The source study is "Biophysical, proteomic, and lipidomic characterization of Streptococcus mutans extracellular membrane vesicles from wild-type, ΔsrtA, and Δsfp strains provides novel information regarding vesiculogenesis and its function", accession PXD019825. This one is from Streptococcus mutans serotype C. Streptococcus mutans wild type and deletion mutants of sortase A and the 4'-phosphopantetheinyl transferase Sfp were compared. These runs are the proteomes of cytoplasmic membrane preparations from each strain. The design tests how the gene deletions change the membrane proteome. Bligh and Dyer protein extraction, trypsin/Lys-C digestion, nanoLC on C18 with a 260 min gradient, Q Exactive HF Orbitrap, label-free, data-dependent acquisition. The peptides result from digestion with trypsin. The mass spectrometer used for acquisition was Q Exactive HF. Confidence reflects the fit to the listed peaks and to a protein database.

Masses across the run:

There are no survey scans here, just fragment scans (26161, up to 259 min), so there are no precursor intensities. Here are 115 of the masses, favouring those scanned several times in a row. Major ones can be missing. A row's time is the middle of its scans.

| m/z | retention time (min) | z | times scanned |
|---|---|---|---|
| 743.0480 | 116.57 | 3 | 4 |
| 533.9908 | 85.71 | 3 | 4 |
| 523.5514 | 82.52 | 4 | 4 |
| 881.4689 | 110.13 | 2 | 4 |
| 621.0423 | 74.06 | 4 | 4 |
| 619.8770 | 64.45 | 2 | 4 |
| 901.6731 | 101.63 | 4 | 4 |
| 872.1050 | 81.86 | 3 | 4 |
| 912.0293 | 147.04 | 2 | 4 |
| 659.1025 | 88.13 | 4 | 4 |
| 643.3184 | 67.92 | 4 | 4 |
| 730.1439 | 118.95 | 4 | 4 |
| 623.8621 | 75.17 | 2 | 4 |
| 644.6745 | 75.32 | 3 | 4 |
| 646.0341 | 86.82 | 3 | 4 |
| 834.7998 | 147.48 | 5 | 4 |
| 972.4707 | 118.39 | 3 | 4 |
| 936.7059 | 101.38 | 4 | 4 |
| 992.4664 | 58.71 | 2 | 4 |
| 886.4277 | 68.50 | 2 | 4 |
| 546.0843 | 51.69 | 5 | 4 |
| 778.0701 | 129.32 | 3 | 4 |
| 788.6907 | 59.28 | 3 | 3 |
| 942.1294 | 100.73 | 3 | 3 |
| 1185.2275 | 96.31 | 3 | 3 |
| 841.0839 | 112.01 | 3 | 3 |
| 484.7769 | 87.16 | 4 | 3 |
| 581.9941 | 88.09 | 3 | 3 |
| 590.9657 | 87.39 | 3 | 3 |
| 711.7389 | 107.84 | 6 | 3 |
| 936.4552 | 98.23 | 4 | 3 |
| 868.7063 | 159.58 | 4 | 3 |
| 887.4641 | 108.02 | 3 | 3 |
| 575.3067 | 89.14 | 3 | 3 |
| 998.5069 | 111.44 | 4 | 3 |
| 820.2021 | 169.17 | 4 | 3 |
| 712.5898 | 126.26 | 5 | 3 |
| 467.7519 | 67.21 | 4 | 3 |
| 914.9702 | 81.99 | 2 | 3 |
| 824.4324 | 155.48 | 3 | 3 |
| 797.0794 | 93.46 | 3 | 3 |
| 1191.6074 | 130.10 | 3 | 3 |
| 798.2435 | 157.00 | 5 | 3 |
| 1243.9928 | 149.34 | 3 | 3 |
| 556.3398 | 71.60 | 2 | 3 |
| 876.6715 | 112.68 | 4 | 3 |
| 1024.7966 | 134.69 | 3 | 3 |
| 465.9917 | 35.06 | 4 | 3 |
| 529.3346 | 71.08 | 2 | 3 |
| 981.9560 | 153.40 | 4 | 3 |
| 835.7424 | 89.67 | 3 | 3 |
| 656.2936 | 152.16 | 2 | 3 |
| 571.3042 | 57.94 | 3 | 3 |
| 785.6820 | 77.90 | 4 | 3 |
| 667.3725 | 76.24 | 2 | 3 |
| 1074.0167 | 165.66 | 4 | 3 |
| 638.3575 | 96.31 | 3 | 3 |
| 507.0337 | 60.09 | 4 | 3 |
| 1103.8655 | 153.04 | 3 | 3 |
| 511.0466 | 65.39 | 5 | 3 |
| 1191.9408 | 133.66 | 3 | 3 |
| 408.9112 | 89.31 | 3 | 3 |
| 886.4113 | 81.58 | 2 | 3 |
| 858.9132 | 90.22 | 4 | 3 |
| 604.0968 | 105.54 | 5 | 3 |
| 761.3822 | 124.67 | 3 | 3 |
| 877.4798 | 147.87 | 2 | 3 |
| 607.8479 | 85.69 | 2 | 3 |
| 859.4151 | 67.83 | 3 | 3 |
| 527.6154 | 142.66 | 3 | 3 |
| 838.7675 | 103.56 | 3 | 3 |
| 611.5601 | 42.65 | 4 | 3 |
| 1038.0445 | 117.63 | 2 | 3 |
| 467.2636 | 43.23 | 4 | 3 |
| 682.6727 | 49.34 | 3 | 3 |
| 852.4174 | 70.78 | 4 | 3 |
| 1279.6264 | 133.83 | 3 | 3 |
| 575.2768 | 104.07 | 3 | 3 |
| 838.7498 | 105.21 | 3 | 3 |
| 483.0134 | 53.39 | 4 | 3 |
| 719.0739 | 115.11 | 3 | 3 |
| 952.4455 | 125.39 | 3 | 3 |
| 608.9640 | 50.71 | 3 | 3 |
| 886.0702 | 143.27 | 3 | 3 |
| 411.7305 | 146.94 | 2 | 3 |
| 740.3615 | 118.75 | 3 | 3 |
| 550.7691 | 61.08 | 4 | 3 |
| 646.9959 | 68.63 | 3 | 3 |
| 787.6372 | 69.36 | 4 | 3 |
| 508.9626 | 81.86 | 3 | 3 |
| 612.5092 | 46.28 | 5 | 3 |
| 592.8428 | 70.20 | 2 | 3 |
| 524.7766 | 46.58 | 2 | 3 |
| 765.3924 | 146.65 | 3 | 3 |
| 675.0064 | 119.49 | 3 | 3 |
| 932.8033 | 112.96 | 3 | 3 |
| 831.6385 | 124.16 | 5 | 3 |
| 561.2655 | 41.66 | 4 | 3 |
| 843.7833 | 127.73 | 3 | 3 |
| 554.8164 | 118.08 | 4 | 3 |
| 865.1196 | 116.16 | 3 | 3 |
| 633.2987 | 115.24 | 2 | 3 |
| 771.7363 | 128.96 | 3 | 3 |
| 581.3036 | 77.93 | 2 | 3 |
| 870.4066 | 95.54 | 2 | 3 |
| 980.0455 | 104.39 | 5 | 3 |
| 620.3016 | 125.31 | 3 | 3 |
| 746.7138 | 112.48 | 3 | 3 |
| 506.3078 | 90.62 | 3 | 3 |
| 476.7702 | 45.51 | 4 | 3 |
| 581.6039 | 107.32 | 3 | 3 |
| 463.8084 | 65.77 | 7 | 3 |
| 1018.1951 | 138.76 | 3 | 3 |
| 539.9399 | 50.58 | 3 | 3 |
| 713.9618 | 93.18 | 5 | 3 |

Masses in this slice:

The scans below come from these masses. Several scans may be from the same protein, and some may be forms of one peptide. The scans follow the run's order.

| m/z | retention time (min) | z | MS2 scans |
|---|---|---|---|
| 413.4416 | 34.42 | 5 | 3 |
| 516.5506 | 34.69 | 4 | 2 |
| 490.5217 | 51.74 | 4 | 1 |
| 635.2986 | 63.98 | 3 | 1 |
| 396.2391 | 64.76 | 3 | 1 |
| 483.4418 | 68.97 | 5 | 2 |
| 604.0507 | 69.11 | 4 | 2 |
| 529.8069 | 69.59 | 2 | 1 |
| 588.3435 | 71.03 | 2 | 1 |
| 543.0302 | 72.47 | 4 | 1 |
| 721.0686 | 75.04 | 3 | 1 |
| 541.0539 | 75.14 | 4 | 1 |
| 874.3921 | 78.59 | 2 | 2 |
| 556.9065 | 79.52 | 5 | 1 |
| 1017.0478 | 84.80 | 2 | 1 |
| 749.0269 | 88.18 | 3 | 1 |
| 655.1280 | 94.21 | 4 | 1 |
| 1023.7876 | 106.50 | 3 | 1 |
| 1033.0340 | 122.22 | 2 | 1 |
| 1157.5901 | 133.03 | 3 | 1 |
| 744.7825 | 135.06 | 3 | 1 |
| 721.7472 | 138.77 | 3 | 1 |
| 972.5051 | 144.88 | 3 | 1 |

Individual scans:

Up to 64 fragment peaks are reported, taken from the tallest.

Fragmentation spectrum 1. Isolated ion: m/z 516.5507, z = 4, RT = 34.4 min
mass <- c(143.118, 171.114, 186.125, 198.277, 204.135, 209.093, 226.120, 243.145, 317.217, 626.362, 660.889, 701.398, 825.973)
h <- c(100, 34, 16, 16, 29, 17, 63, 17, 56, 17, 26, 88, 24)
Fragment matches:
y2 +GK	204.14
y3 +I	317.22
y7	701.40
y16(2+)	825.97
b2 +AV	171.11
b6	626.36
y2-H2O	186.13
y13-H2O(2+)	660.89
a2	143.12
internal NK	243.15
Candidate peptides:
1. AVNKVNVSLHTAKPGMVIGK - 90%

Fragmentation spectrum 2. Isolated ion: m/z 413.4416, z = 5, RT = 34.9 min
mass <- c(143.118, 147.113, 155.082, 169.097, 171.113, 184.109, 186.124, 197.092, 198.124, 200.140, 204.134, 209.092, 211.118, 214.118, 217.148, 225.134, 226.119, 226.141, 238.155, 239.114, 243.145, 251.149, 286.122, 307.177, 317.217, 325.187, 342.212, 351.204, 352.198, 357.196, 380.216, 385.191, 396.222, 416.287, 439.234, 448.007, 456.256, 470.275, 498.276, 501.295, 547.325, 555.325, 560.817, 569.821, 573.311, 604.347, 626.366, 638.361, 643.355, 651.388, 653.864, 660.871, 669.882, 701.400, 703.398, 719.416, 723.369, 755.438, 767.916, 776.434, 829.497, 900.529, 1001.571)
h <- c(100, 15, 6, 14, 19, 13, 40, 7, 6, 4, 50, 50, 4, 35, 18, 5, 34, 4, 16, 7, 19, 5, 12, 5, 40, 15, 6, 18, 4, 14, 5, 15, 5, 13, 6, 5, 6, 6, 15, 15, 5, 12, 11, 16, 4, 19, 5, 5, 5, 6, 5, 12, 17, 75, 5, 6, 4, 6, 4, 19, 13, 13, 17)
The same neutral mass as scan 1, at another charge and at about the same time. The peaks in common include that scan's b2, b6, y2, y3 and y7.
Fragment matches:
y1 +K	147.11
y2 +G	204.13
y3 +I	317.22
y4 +V	416.29
y5 +M	547.33
y6 +G	604.35
y7 +P	701.40
y7(2+)	351.20
y8 +K	829.50
y9 +A	900.53
y10 +T	1001.57
y10(2+)	501.30
y11(2+) +H	569.82
y11(3+)	380.22
y13(2+) +SL	669.88
y14(2+) +V	719.42
y15(2+) +N	776.43
b2 +AV	171.11
b6	626.37
y2-H2O	186.12
y11-H2O(2+)	560.82
y13-H2O(2+)	660.87
y15-NH3(2+)	767.92
b4-NH3	396.22
b4-H2O(2+)	198.12
a2	143.12
internal PG	155.08
internal AK	200.14
internal HT-CO	211.12
internal VN	214.12
internal HT	239.11
internal NK	243.15
internal LH	251.15
internal PGM	286.12
internal VNK	342.21
internal LHT	352.20
internal PGMV	385.19
internal NKVN	456.26
internal PGMVI	498.28
Candidate peptides:
1. AVNKVNVSLHTAKPGMVIGK - 99%

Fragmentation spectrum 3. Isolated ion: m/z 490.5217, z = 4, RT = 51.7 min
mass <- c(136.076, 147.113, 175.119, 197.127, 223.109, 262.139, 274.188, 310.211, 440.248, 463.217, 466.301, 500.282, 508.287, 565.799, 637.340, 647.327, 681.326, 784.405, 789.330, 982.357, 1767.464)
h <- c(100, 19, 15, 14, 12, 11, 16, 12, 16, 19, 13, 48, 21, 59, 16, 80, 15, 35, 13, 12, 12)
Fragment matches:
y1 +R	175.12
y9(2+)	508.29
y10(2+) +D	565.80
y11(2+) +Y	647.33
b4	440.25
internal PV	197.13
internal PVL	310.21
imm Y	136.08
Candidate peptides:
1. DKPVLLYDN[Deamidated]TRGQLVAR - 50%
2. DKPVLLYDNTRGQ[Deamidated]LVAR - 35%
3. none of these - 15%
The peaks do not settle the modification site.

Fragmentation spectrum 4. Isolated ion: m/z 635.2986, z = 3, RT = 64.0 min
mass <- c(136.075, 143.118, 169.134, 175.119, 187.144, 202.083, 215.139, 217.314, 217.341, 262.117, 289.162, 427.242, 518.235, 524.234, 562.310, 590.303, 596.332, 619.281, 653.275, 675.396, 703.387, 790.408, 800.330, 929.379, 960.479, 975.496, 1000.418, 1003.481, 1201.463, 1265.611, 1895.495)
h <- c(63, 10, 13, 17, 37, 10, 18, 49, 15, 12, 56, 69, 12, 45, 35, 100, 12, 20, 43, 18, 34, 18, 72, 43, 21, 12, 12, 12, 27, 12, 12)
Fragment matches:
y1 +R	175.12
y4 +SMM	524.23
y5 +E	653.28
y6 +F	800.33
y7 +E	929.38
y8 +A	1000.42
b4	427.24
b5 +Y	590.30
b6 +I	703.39
b7 +S	790.41
b9 +NA	975.50
a5	562.31
a6	675.40
internal SN	202.08
imm Y	136.08
Candidate peptides:
1. RAAQYISNAEFESMMR - 99%

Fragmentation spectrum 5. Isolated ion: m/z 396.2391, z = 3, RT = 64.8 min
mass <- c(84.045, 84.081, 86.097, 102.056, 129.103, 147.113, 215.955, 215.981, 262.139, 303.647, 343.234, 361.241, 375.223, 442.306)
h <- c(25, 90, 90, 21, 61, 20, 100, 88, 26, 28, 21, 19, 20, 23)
Fragment matches:
y1 +K	147.11
y2 +D	262.14
y3 +L	375.22
b3 +KTL	343.23
b4 +V	442.31
y1-H2O	129.10
imm E-H2O	84.05
imm K-NH3	84.08
imm L/I	86.10
imm E	102.06
Candidate peptides:
1. KTLVEQILDK - 99%

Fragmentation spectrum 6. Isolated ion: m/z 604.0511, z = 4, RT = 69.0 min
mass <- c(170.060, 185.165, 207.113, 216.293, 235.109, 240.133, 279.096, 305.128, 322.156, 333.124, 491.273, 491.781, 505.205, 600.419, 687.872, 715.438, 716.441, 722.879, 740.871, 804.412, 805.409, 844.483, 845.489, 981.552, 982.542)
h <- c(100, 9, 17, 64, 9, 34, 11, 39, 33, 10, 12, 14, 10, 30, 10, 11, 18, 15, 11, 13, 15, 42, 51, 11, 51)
Fragment matches:
y5	600.42
y6 +D	715.44
y7 +E	844.48
y8 +H	981.55
y8(2+)	491.27
a2	322.16
Candidate peptides:
1. WYAEKEYADYLHEDLAIRK - 60%
2. none of these - 40%

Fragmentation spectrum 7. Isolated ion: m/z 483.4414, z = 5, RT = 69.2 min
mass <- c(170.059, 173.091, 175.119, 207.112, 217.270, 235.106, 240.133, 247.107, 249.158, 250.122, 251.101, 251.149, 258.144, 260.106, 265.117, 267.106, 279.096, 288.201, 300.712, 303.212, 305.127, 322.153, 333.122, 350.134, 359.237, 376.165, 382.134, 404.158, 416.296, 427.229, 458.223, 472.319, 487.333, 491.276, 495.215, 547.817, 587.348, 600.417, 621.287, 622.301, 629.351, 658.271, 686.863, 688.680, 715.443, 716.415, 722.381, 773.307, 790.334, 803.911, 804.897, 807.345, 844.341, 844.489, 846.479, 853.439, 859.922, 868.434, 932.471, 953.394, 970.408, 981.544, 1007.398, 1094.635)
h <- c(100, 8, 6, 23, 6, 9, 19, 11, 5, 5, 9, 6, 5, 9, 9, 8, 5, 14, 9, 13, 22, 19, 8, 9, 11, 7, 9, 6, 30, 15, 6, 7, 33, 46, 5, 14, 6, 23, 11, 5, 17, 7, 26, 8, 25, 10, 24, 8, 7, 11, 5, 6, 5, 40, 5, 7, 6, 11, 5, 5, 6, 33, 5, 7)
Fragment matches:
y2 +RK	303.21
y3 +I	416.30
y4 +A	487.33
y5 +L	600.42
y5(2+)	300.71
y6 +D	715.44
y7 +E	844.49
y8 +H	981.54
y8(2+)	491.28
y9 +L	1094.64
y9(2+)	547.82
y10(2+) +Y	629.35
y11(2+) +D	686.86
y12(2+) +A	722.38
y13(2+) +Y	803.91
y14(2+) +E	868.43
y17(3+) +AEK	688.68
y14-NH3(2+)	859.92
b6-NH3	790.33
b7-NH3	953.39
a2	322.15
internal YA-CO	207.11
internal YA	235.11
internal EK-H2O	240.13
internal DY-CO	251.10
internal LH	251.15
internal EK	258.14
internal HE	267.11
internal DY	279.10
internal YAD	350.13
internal HED	382.13
internal AEKE	458.22
internal LHED	495.22
Candidate peptides:
1. WYAEKEYADYLHEDLAIRK - 99%

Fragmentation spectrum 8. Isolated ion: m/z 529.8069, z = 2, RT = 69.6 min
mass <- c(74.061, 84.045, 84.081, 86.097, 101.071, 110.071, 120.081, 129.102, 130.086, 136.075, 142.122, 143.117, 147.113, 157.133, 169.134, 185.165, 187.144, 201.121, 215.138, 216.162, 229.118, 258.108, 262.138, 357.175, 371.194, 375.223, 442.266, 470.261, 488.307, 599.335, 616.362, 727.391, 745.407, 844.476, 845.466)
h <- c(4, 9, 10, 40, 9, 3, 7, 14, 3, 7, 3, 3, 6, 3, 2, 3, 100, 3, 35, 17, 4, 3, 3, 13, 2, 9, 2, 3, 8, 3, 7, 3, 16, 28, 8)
Compared with scan 5, the neutral mass is about 128.10 Da lighter. Recurring here: scan 5's y1, y2 and y3. Moved by the same mass: that scan's b3 to 215.14 (b2 here).
Fragment matches:
y1 +K	147.11
y2 +D	262.14
y3 +L	375.22
y4 +I	488.31
y5 +Q	616.36
y6 +E	745.41
y7 +V	844.48
b2 +TL	215.14
y1-H2O	129.10
y1-NH3	130.09
y5-NH3	599.34
y6-H2O	727.39
a1	74.06
a2	187.14
internal VE-CO	201.12
internal VE	229.12
internal EQ	258.11
internal VEQ	357.18
internal EQI	371.19
internal LVEQ	470.26
imm E-H2O	84.05
imm K-NH3	84.08
imm L/I	86.10
imm Q	101.07
Candidate peptides:
1. TLVEQILDK - 99%

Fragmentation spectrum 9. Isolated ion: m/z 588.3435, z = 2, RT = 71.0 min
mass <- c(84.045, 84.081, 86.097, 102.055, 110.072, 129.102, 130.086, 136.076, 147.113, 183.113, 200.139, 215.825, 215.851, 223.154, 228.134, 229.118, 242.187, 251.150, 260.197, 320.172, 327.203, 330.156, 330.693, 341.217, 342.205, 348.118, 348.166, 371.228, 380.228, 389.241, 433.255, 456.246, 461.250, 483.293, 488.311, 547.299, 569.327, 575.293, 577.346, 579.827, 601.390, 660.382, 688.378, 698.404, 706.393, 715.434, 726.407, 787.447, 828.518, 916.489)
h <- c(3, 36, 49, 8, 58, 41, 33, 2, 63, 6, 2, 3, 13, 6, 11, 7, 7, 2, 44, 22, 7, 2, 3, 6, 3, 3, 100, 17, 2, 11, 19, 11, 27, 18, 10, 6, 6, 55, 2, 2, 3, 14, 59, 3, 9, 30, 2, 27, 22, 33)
Fragment matches:
y1 +K	147.11
y2 +I	260.20
y3 +E	389.24
y4 +V	488.31
y5 +I	601.39
y6 +N	715.43
y7 +I	828.52
y8(2+) +H	483.29
b3 +[Gln->pyro-Glu]-QVH	348.17
b4 +I	461.25
b5 +N	575.29
b6 +I	688.38
b7 +V	787.45
b8 +E	916.49
y1-H2O	129.10
y1-NH3	130.09
y2-H2O	242.19
y3-H2O	371.23
y6-NH3	698.40
b3-H2O	330.16
a1	84.05
a2	183.11
a3	320.17
a4	433.26
a5	547.30
a6	660.38
parent-NH3(2+)	579.83
internal IN-CO	200.14
internal HI-CO	223.15
internal IN	228.13
internal VE	229.12
internal HI	251.15
internal NIV	327.20
internal INI	341.22
internal IVE	342.21
internal NIVE	456.25
imm K-NH3	84.08
imm L/I	86.10
imm E	102.06
imm H	110.07
Candidate peptides:
1. [Gln->pyro-Glu]-QVHINIVEIK - 99%

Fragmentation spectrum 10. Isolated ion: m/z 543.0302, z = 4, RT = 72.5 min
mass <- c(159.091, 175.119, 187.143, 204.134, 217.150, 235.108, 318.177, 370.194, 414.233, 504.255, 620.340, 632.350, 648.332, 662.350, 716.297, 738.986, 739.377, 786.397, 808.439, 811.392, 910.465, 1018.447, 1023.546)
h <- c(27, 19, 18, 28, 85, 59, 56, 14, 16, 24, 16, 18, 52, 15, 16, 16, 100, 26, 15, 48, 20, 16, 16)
Fragment matches:
y2 +GK	204.13
y3 +N	318.18
y4 +W	504.26
y9	1018.45
b6	648.33
b7 +Y	811.39
b8 +V	910.47
b9 +L	1023.55
b12(2+) +KN[Deamidated]G	662.35
y6-NH3	716.30
a6	620.34
internal LKN[Deamidated]G	414.23
imm W	159.09
Candidate peptides:
1. AGYKDLYVLKN[Deamidated]GLDNWNGK - 85%
2. none of these - 15%

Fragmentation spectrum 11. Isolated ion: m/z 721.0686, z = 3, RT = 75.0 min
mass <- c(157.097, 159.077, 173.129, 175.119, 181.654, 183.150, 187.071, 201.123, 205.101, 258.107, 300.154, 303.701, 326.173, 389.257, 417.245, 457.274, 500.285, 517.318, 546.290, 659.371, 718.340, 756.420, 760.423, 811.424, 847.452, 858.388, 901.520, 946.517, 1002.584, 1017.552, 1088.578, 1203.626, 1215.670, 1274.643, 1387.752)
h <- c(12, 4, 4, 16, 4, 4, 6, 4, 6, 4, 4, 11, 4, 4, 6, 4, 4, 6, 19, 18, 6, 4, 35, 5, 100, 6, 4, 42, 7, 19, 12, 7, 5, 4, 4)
Fragment matches:
y1 +R	175.12
y3 +IE	417.25
y4 +E	546.29
y5 +I	659.37
y6 +T	760.42
y7 +S	847.45
y8 +V	946.52
y9 +A	1017.55
y10 +A	1088.58
y11 +D	1203.63
y12 +A	1274.64
y13 +L	1387.75
b3 +KFI	389.26
b4 +Q	517.32
b11	1215.67
b4-NH3	500.29
internal AD-CO	159.08
internal AD	187.07
internal ADA	258.11
internal LAD	300.15
Candidate peptides:
1. KFIQKELADAAVSTIEIER - 99%

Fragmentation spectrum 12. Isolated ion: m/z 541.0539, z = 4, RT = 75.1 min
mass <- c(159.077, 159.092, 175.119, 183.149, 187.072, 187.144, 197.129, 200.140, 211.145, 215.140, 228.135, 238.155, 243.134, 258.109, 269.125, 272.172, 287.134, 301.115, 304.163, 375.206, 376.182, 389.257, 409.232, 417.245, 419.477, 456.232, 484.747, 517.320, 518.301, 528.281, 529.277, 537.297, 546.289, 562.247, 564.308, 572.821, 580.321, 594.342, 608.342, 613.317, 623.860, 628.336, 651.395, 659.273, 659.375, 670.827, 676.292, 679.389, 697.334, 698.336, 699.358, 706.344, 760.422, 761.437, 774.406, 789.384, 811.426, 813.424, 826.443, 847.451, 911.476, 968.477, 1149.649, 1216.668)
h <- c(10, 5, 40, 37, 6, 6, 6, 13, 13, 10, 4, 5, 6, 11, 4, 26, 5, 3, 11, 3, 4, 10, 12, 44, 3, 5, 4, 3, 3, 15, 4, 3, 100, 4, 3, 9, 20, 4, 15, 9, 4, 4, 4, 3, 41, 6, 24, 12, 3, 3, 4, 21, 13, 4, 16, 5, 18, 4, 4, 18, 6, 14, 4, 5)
Same neutral mass as scan 11, in a different charge state and at about the same time. Recurring here: that scan's b3, b4, y1, y3, y4, y5, y6 and y7.
Fragment matches:
y1 +R	175.12
y2 +E	304.16
y3 +I	417.25
y4 +E	546.29
y5 +I	659.38
y6 +T	760.42
y7 +S	847.45
b3 +KFI	389.26
b4 +Q	517.32
b9(2+)	537.30
b10(2+) +A	572.82
b11(2+) +A	608.34
y2-NH3	287.13
y4-H2O	528.28
b10-NH3(2+)	564.31
internal AD-CO	159.08
internal AD	187.07
internal TI-CO	187.14
internal TI-H2O	197.13
internal TI	215.14
internal EL	243.13
internal ADA	258.11
Candidate peptides:
1. KFIQKELADAAVSTIEIER - 99%

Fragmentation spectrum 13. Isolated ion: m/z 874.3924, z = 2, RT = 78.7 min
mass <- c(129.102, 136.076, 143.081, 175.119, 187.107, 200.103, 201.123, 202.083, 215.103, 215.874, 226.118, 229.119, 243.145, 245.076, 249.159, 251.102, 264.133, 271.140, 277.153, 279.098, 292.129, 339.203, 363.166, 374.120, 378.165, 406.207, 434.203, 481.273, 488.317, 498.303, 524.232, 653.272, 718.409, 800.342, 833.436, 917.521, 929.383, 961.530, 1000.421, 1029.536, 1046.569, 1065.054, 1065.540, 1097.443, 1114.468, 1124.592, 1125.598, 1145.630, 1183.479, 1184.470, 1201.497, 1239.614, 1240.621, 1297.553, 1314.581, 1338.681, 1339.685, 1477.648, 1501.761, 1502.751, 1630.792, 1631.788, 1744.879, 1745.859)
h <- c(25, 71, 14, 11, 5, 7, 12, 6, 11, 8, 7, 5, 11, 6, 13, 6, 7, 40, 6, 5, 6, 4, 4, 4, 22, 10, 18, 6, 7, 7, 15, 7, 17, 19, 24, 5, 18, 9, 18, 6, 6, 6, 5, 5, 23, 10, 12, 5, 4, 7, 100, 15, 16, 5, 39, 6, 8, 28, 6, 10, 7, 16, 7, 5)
Compared with scan 4, this peptide measures about 156.10 Da lighter. The peaks in common include that scan's y1, y4, y5, y6, y7 and y8. Shifted by that mass: that scan's b4 to 271.14 (b3 here), b5 to 434.20 (b4 here).
Fragment matches:
y1 +R	175.12
y4 +SMM	524.23
y5 +E	653.27
y6 +F	800.34
y7 +E	929.38
y8 +A	1000.42
y9 +N	1114.47
y10 +S	1201.50
y11 +I	1314.58
y12 +Y	1477.65
b2 +AA	143.08
b3 +Q	271.14
b4 +Y	434.20
y9-NH3	1097.44
y10-H2O	1183.48
y10-NH3	1184.47
y11-NH3	1297.55
a3	243.15
a4	406.21
internal AQ	200.10
internal IS	201.12
internal SN	202.08
internal YI-CO	249.16
internal QY-CO	264.13
internal YI	277.15
internal QY	292.13
internal AQY	363.17
imm Y	136.08
Candidate peptides:
1. AAQYISNAEFESMMR - 99%
Looks chimeric with: VDYIAANKIEYVDYKDTELLSR (3+), giving b2 215.10, b3 378.17, y4 488.32, y6 718.41, y7 833.44, y8 961.53, y9 1124.59, y10 1239.61, y11 1338.68, y12 1501.76, y13 1630.79

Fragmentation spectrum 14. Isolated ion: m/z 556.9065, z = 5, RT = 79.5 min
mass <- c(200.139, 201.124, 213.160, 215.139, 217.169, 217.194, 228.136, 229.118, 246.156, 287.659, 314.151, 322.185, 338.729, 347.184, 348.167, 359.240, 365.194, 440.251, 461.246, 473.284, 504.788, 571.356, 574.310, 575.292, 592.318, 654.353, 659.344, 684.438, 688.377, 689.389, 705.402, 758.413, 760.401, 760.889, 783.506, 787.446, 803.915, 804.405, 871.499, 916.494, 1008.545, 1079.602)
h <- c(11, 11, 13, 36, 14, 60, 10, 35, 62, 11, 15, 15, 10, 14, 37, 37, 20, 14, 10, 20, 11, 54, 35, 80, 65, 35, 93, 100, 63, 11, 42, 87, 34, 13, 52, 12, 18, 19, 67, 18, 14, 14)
Fragment matches:
y2 +AR	246.16
y3 +I	359.24
y4 +N	473.28
y6 +GE	659.34
y7 +V	758.41
y8 +L	871.50
y9 +H	1008.55
y9(2+)	504.79
y10 +A	1079.60
y12(2+) +LD	654.35
y14(2+) +PD	760.40
y15(2+) +S	803.92
b2 +QV	228.14
b3 +H	365.19
b5 +IN	592.32
b6 +I	705.40
b3-H2O	347.18
b3-NH3	348.17
b4-NH3	461.25
b5-H2O	574.31
b5-NH3	575.29
b5-H2O(2+)	287.66
b6-NH3	688.38
b7-NH3	787.45
b8-NH3	916.49
a2	200.14
internal VE-CO	201.12
internal IV	213.16
internal VE	229.12
internal AHL	322.19
Candidate peptides:
1. QVHINIVEIKSPDLDAHLVGENIAR - 99%

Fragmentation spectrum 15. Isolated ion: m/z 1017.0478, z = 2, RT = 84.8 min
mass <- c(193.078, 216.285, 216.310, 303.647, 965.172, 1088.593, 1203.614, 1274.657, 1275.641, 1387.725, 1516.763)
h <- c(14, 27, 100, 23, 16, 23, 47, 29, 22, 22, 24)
Against scan 11, this peptide measures about 128.10 Da lighter. Recurring here: that scan's y10, y11, y12 and y13.
Fragment matches:
y10	1088.59
y11 +D	1203.61
y12 +A	1274.66
y13 +L	1387.73
y14 +E	1516.76
Candidate peptides:
1. FIQKELADAAVSTIEIER - 90%

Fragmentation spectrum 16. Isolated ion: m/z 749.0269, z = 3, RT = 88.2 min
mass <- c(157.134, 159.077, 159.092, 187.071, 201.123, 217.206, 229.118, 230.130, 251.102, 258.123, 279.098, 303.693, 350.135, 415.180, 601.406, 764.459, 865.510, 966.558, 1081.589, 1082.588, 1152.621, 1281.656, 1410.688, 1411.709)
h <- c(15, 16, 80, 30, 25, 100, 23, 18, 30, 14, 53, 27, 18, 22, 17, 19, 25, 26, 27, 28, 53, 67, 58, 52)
Fragment matches:
y6	601.41
y7 +Y	764.46
y8 +T	865.51
y9 +T	966.56
y10 +D	1081.59
y11 +A	1152.62
y12 +E	1281.66
y13 +E	1410.69
b2 +AD	187.07
b4 +ID	415.18
a2	159.08
internal DI-CO	201.12
internal DI	229.12
internal AW-CO	230.13
internal DY-CO	251.10
internal AW	258.12
internal DY	279.10
internal DYA	350.14
imm W	159.09
y10 iso1	1082.59
Candidate peptides:
1. ADIDYAWEEADTTYGKLGVK - 99%

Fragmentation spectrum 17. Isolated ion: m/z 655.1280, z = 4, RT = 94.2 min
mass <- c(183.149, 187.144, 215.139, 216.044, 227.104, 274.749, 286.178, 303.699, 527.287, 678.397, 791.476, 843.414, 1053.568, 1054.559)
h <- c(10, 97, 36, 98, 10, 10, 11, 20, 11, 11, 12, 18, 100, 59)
Fragment matches:
y7	843.41
y9 +PI	1053.57
y9(2+)	527.29
b2 +TL	215.14
b3 +A	286.18
a2	187.14
Candidate peptides:
1. TLALTGDKTGPLIGIIPITEHLSEK - 60%
2. none of these - 40%

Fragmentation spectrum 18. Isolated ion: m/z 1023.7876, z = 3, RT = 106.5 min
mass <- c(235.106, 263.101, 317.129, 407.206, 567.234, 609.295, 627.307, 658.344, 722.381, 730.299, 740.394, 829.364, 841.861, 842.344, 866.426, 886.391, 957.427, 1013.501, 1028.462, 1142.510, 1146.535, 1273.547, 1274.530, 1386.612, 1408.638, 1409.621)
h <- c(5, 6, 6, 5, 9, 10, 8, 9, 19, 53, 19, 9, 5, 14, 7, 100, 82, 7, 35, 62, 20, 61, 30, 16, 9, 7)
Fragment matches:
y3 +MTR	407.21
y4 +C[Carbamidomethyl]	567.23
y5 +Y	730.30
y6 +V	829.36
y7 +G	886.39
y8 +A	957.43
y9 +A	1028.46
y10 +N	1142.51
y11 +M	1273.55
y12 +L	1386.61
b6	627.31
b7 +I	740.39
b11	1146.54
b13 +FD	1408.64
b15(2+) +NC[Carbamidomethyl]	841.86
b6-H2O	609.30
b7-H2O	722.38
b9-H2O	866.43
b10-H2O	1013.50
internal SF	235.11
internal FD	263.10
internal MNA	317.13
Candidate peptides:
1. VSTHTTIGSFDFDNC[Carbamidomethyl]LMNAAGVYC[Carbamidomethyl]MTR isolated at M+1 - 95%

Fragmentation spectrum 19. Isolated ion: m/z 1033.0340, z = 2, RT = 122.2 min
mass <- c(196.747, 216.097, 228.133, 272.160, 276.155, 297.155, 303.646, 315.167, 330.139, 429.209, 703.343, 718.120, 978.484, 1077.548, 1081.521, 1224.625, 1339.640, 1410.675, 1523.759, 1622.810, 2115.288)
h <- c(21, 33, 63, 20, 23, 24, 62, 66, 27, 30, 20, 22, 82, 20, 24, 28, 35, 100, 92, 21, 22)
Fragment matches:
y2 +KE	276.16
y9	978.48
y10 +V	1077.55
y11 +F	1224.63
y12 +D	1339.64
y13 +A	1410.68
y14 +L	1523.76
y15 +V	1622.81
b2 +IN	228.13
b3 +S	315.17
b3-H2O	297.16
internal SQ	216.10
internal NSQ	330.14
internal NSQV	429.21
Candidate peptides:
1. INSQVLADFVGAQFADLKE - 99%

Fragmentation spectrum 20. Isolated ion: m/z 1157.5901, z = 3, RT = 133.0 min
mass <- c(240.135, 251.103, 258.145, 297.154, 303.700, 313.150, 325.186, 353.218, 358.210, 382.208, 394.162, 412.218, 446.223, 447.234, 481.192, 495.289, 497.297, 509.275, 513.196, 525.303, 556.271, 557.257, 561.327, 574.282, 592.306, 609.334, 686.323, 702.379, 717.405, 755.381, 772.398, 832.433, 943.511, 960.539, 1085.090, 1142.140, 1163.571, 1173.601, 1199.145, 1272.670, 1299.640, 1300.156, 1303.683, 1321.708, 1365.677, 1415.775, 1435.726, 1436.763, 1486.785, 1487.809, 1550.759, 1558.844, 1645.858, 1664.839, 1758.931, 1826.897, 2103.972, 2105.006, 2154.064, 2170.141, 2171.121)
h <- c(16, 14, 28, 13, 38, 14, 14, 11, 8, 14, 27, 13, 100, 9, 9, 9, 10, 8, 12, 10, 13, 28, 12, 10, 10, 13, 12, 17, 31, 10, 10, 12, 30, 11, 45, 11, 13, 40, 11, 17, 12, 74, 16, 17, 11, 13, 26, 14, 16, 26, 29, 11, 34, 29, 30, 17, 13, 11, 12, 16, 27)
Fragment matches:
y4	446.22
y5 +Q	574.28
y6 +K	702.38
y8 +LQ	943.51
y10 +TE	1173.60
y11 +V	1272.67
y12 +Y	1435.73
y13 +D	1550.76
y14(2+) +L	832.43
y15 +Y	1826.90
y17 +NY	2103.97
y22(2+)	1299.64
b3 +LGS	258.15
y5-H2O	556.27
y5-NH3	557.26
y14-H2O	1645.86
b3-H2O	240.14
b4-H2O	353.22
b7-NH3	686.32
internal LPN	325.19
internal GLPN	382.21
internal PNLGI	495.29
internal PNLGIN	609.33
Candidate peptides:
1. LGSINSMGLPNLGINYYLDYVTELQKQPDSK - 90%

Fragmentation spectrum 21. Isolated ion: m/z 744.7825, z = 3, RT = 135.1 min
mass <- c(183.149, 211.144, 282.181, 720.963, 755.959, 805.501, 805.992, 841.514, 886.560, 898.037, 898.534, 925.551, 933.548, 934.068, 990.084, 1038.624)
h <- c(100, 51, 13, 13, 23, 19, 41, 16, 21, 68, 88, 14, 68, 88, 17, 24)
Fragment matches:
y7	886.56
y13(2+)	755.96
y14(2+) +V	805.50
y16(2+) +NA	898.04
y17(2+) +A	933.55
y18(2+) +L	990.08
y19(2+) +P	1038.62
internal PLA	282.18
y16(2+) iso1	898.53
Candidate peptides:
1. GVPLANAVANILNVPFVIVRR - 90%

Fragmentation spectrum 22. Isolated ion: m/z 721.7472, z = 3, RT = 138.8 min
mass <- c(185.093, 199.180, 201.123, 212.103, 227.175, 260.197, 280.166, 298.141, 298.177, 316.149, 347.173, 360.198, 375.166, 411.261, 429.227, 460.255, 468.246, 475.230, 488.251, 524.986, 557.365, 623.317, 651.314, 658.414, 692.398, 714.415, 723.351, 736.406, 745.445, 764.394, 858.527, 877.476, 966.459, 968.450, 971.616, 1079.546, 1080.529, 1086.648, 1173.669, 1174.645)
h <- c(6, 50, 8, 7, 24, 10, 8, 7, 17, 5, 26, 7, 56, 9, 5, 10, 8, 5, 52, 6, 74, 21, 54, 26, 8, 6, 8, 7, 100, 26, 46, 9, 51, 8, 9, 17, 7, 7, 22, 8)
Fragment matches:
y2 +LK	260.20
y5 +PSI	557.37
y6 +T	658.41
y7 +S	745.45
y8 +L	858.53
y9 +L	971.62
y10 +D	1086.65
y11 +S	1173.67
b2 +IL	227.18
b7	714.42
b8 +Y	877.48
a2	199.18
internal PS	185.09
internal LS	201.12
internal PGG	212.10
internal PSI-H2O	280.17
internal LSD-H2O	298.14
internal PSI	298.18
internal LSD	316.15
internal PGGY	375.17
internal PSIL	411.26
internal PGGYI	488.25
internal PGGYIY	651.31
Candidate peptides:
1. ILPGGYIYLSDLLSTPSILK - 99%

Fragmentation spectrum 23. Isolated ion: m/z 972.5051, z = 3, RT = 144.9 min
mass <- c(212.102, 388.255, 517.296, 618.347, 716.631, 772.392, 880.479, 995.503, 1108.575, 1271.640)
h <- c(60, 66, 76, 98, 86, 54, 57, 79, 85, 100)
Relative to scan 20, this peptide measures about 555.25 Da lighter. Shifted by that mass: that scan's y8 to 388.26 (y3 here), y10 to 618.35 (y5 here), y12 to 880.48 (y7 here), y13 to 995.50 (y8 here), y15 to 1271.64 (y10 here).
Fragment matches:
y3 +LQK	388.26
y4 +E	517.30
y5 +T	618.35
y7 +YV	880.48
y8 +D	995.50
y9 +L	1108.58
y10 +Y	1271.64
internal PN	212.10
Candidate peptides:
1. LGSINSMGLPNLGINYYLDYVTELQK - 90%

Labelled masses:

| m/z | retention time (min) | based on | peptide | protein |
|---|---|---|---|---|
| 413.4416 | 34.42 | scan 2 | AVNKVNVSLHTAKPGMVIGK | rpsC |
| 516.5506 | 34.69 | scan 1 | AVNKVNVSLHTAKPGMVIGK | rpsC |
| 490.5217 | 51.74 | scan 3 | DKPVLLYDN[Deamidated]TRGQLVAR (only a guess) | Rhodanese-like domain-containing protein (A0AAX1JZH3), if the peptide is right |
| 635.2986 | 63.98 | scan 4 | RAAQYISNAEFESMMR | Rhodanese-like domain-containing protein (A0AAX1JZH3) |
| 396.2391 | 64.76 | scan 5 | KTLVEQILDK | Cys-tRNA(Pro)/Cys-tRNA(Cys) deacylase (A0AAX1K4T4) |
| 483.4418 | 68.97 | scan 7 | WYAEKEYADYLHEDLAIRK | rpsC |
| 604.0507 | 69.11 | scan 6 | WYAEKEYADYLHEDLAIRK (uncertain) | rpsC, if the peptide is right |
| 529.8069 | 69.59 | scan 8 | TLVEQILDK | Cys-tRNA(Pro)/Cys-tRNA(Cys) deacylase (A0AAX1K4T4) |
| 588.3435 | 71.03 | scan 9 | [Gln->pyro-Glu]-QVHINIVEIK | rpsC |
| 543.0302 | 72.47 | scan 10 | AGYKDLYVLKN[Deamidated]GLDNWNGK | Rhodanese-like domain-containing protein (A0AAX1JZH3) |
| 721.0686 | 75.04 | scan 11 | KFIQKELADAAVSTIEIER | rpsC |
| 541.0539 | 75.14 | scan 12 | KFIQKELADAAVSTIEIER | rpsC |
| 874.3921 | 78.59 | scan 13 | AAQYISNAEFESMMR | Rhodanese-like domain-containing protein (A0AAX1JZH3) |
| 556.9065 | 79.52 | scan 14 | QVHINIVEIKSPDLDAHLVGENIAR | rpsC |
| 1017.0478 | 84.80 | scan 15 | FIQKELADAAVSTIEIER | rpsC |
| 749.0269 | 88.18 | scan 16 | ADIDYAWEEADTTYGKLGVK | rpsC |
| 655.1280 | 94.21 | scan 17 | TLALTGDKTGPLIGIIPITEHLSEK (uncertain) | Cys-tRNA(Pro)/Cys-tRNA(Cys) deacylase (A0AAX1K4T4), if the peptide is right |
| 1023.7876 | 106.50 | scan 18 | VSTHTTIGSFDFDNC[Carbamidomethyl]LMNAAGVYC[Carbamidomethyl]MTR isolated at M+1 | pyrD |
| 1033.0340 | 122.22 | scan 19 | INSQVLADFVGAQFADLKE | Cys-tRNA(Pro)/Cys-tRNA(Cys) deacylase (A0AAX1K4T4) |
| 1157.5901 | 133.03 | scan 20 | LGSINSMGLPNLGINYYLDYVTELQKQPDSK | pyrD |
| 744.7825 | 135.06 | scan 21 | GVPLANAVANILNVPFVIVRR | purR |
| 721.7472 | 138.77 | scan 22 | ILPGGYIYLSDLLSTPSILK | purR |
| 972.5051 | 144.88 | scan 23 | LGSINSMGLPNLGINYYLDYVTELQK | pyrD |

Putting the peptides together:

- Scans 1, 2, 7, 9, 11, 12, 14, 15 and 16: 7 peptides of Small ribosomal subunit protein uS3 (rpsC, P59186). These scans cover residues 22-78, 97-121 and 179-198 of its 217 residues. Scan 6 may belong here too.
- Scans 4, 10 and 13: 3 peptides of Rhodanese-like domain-containing protein (IGS65_005215, A0AAX1JZH3). These scans cover residues 28-43 and 106-124 of its 129 residues. Scan 3 may belong here too.
- Scans 5, 8 and 19: 3 peptides of Cys-tRNA(Pro)/Cys-tRNA(Cys) deacylase (IGS65_004535, A0AAX1K4T4). These scans cover residues 9-18 and 139-157 of its 157 residues. Scan 17 may belong here too.
- Scans 18, 20 and 23: 3 peptides of Dihydroorotate dehydrogenase (pyrD, Q8DVA1). These scans cover residues 2-28 and 65-95 of its 311 residues.
- Scans 21 and 22: 2 peptides of Pur operon repressor (purR, A0AAX1K0C5). These scans cover residues 97-116 and 141-161 of its 271 residues.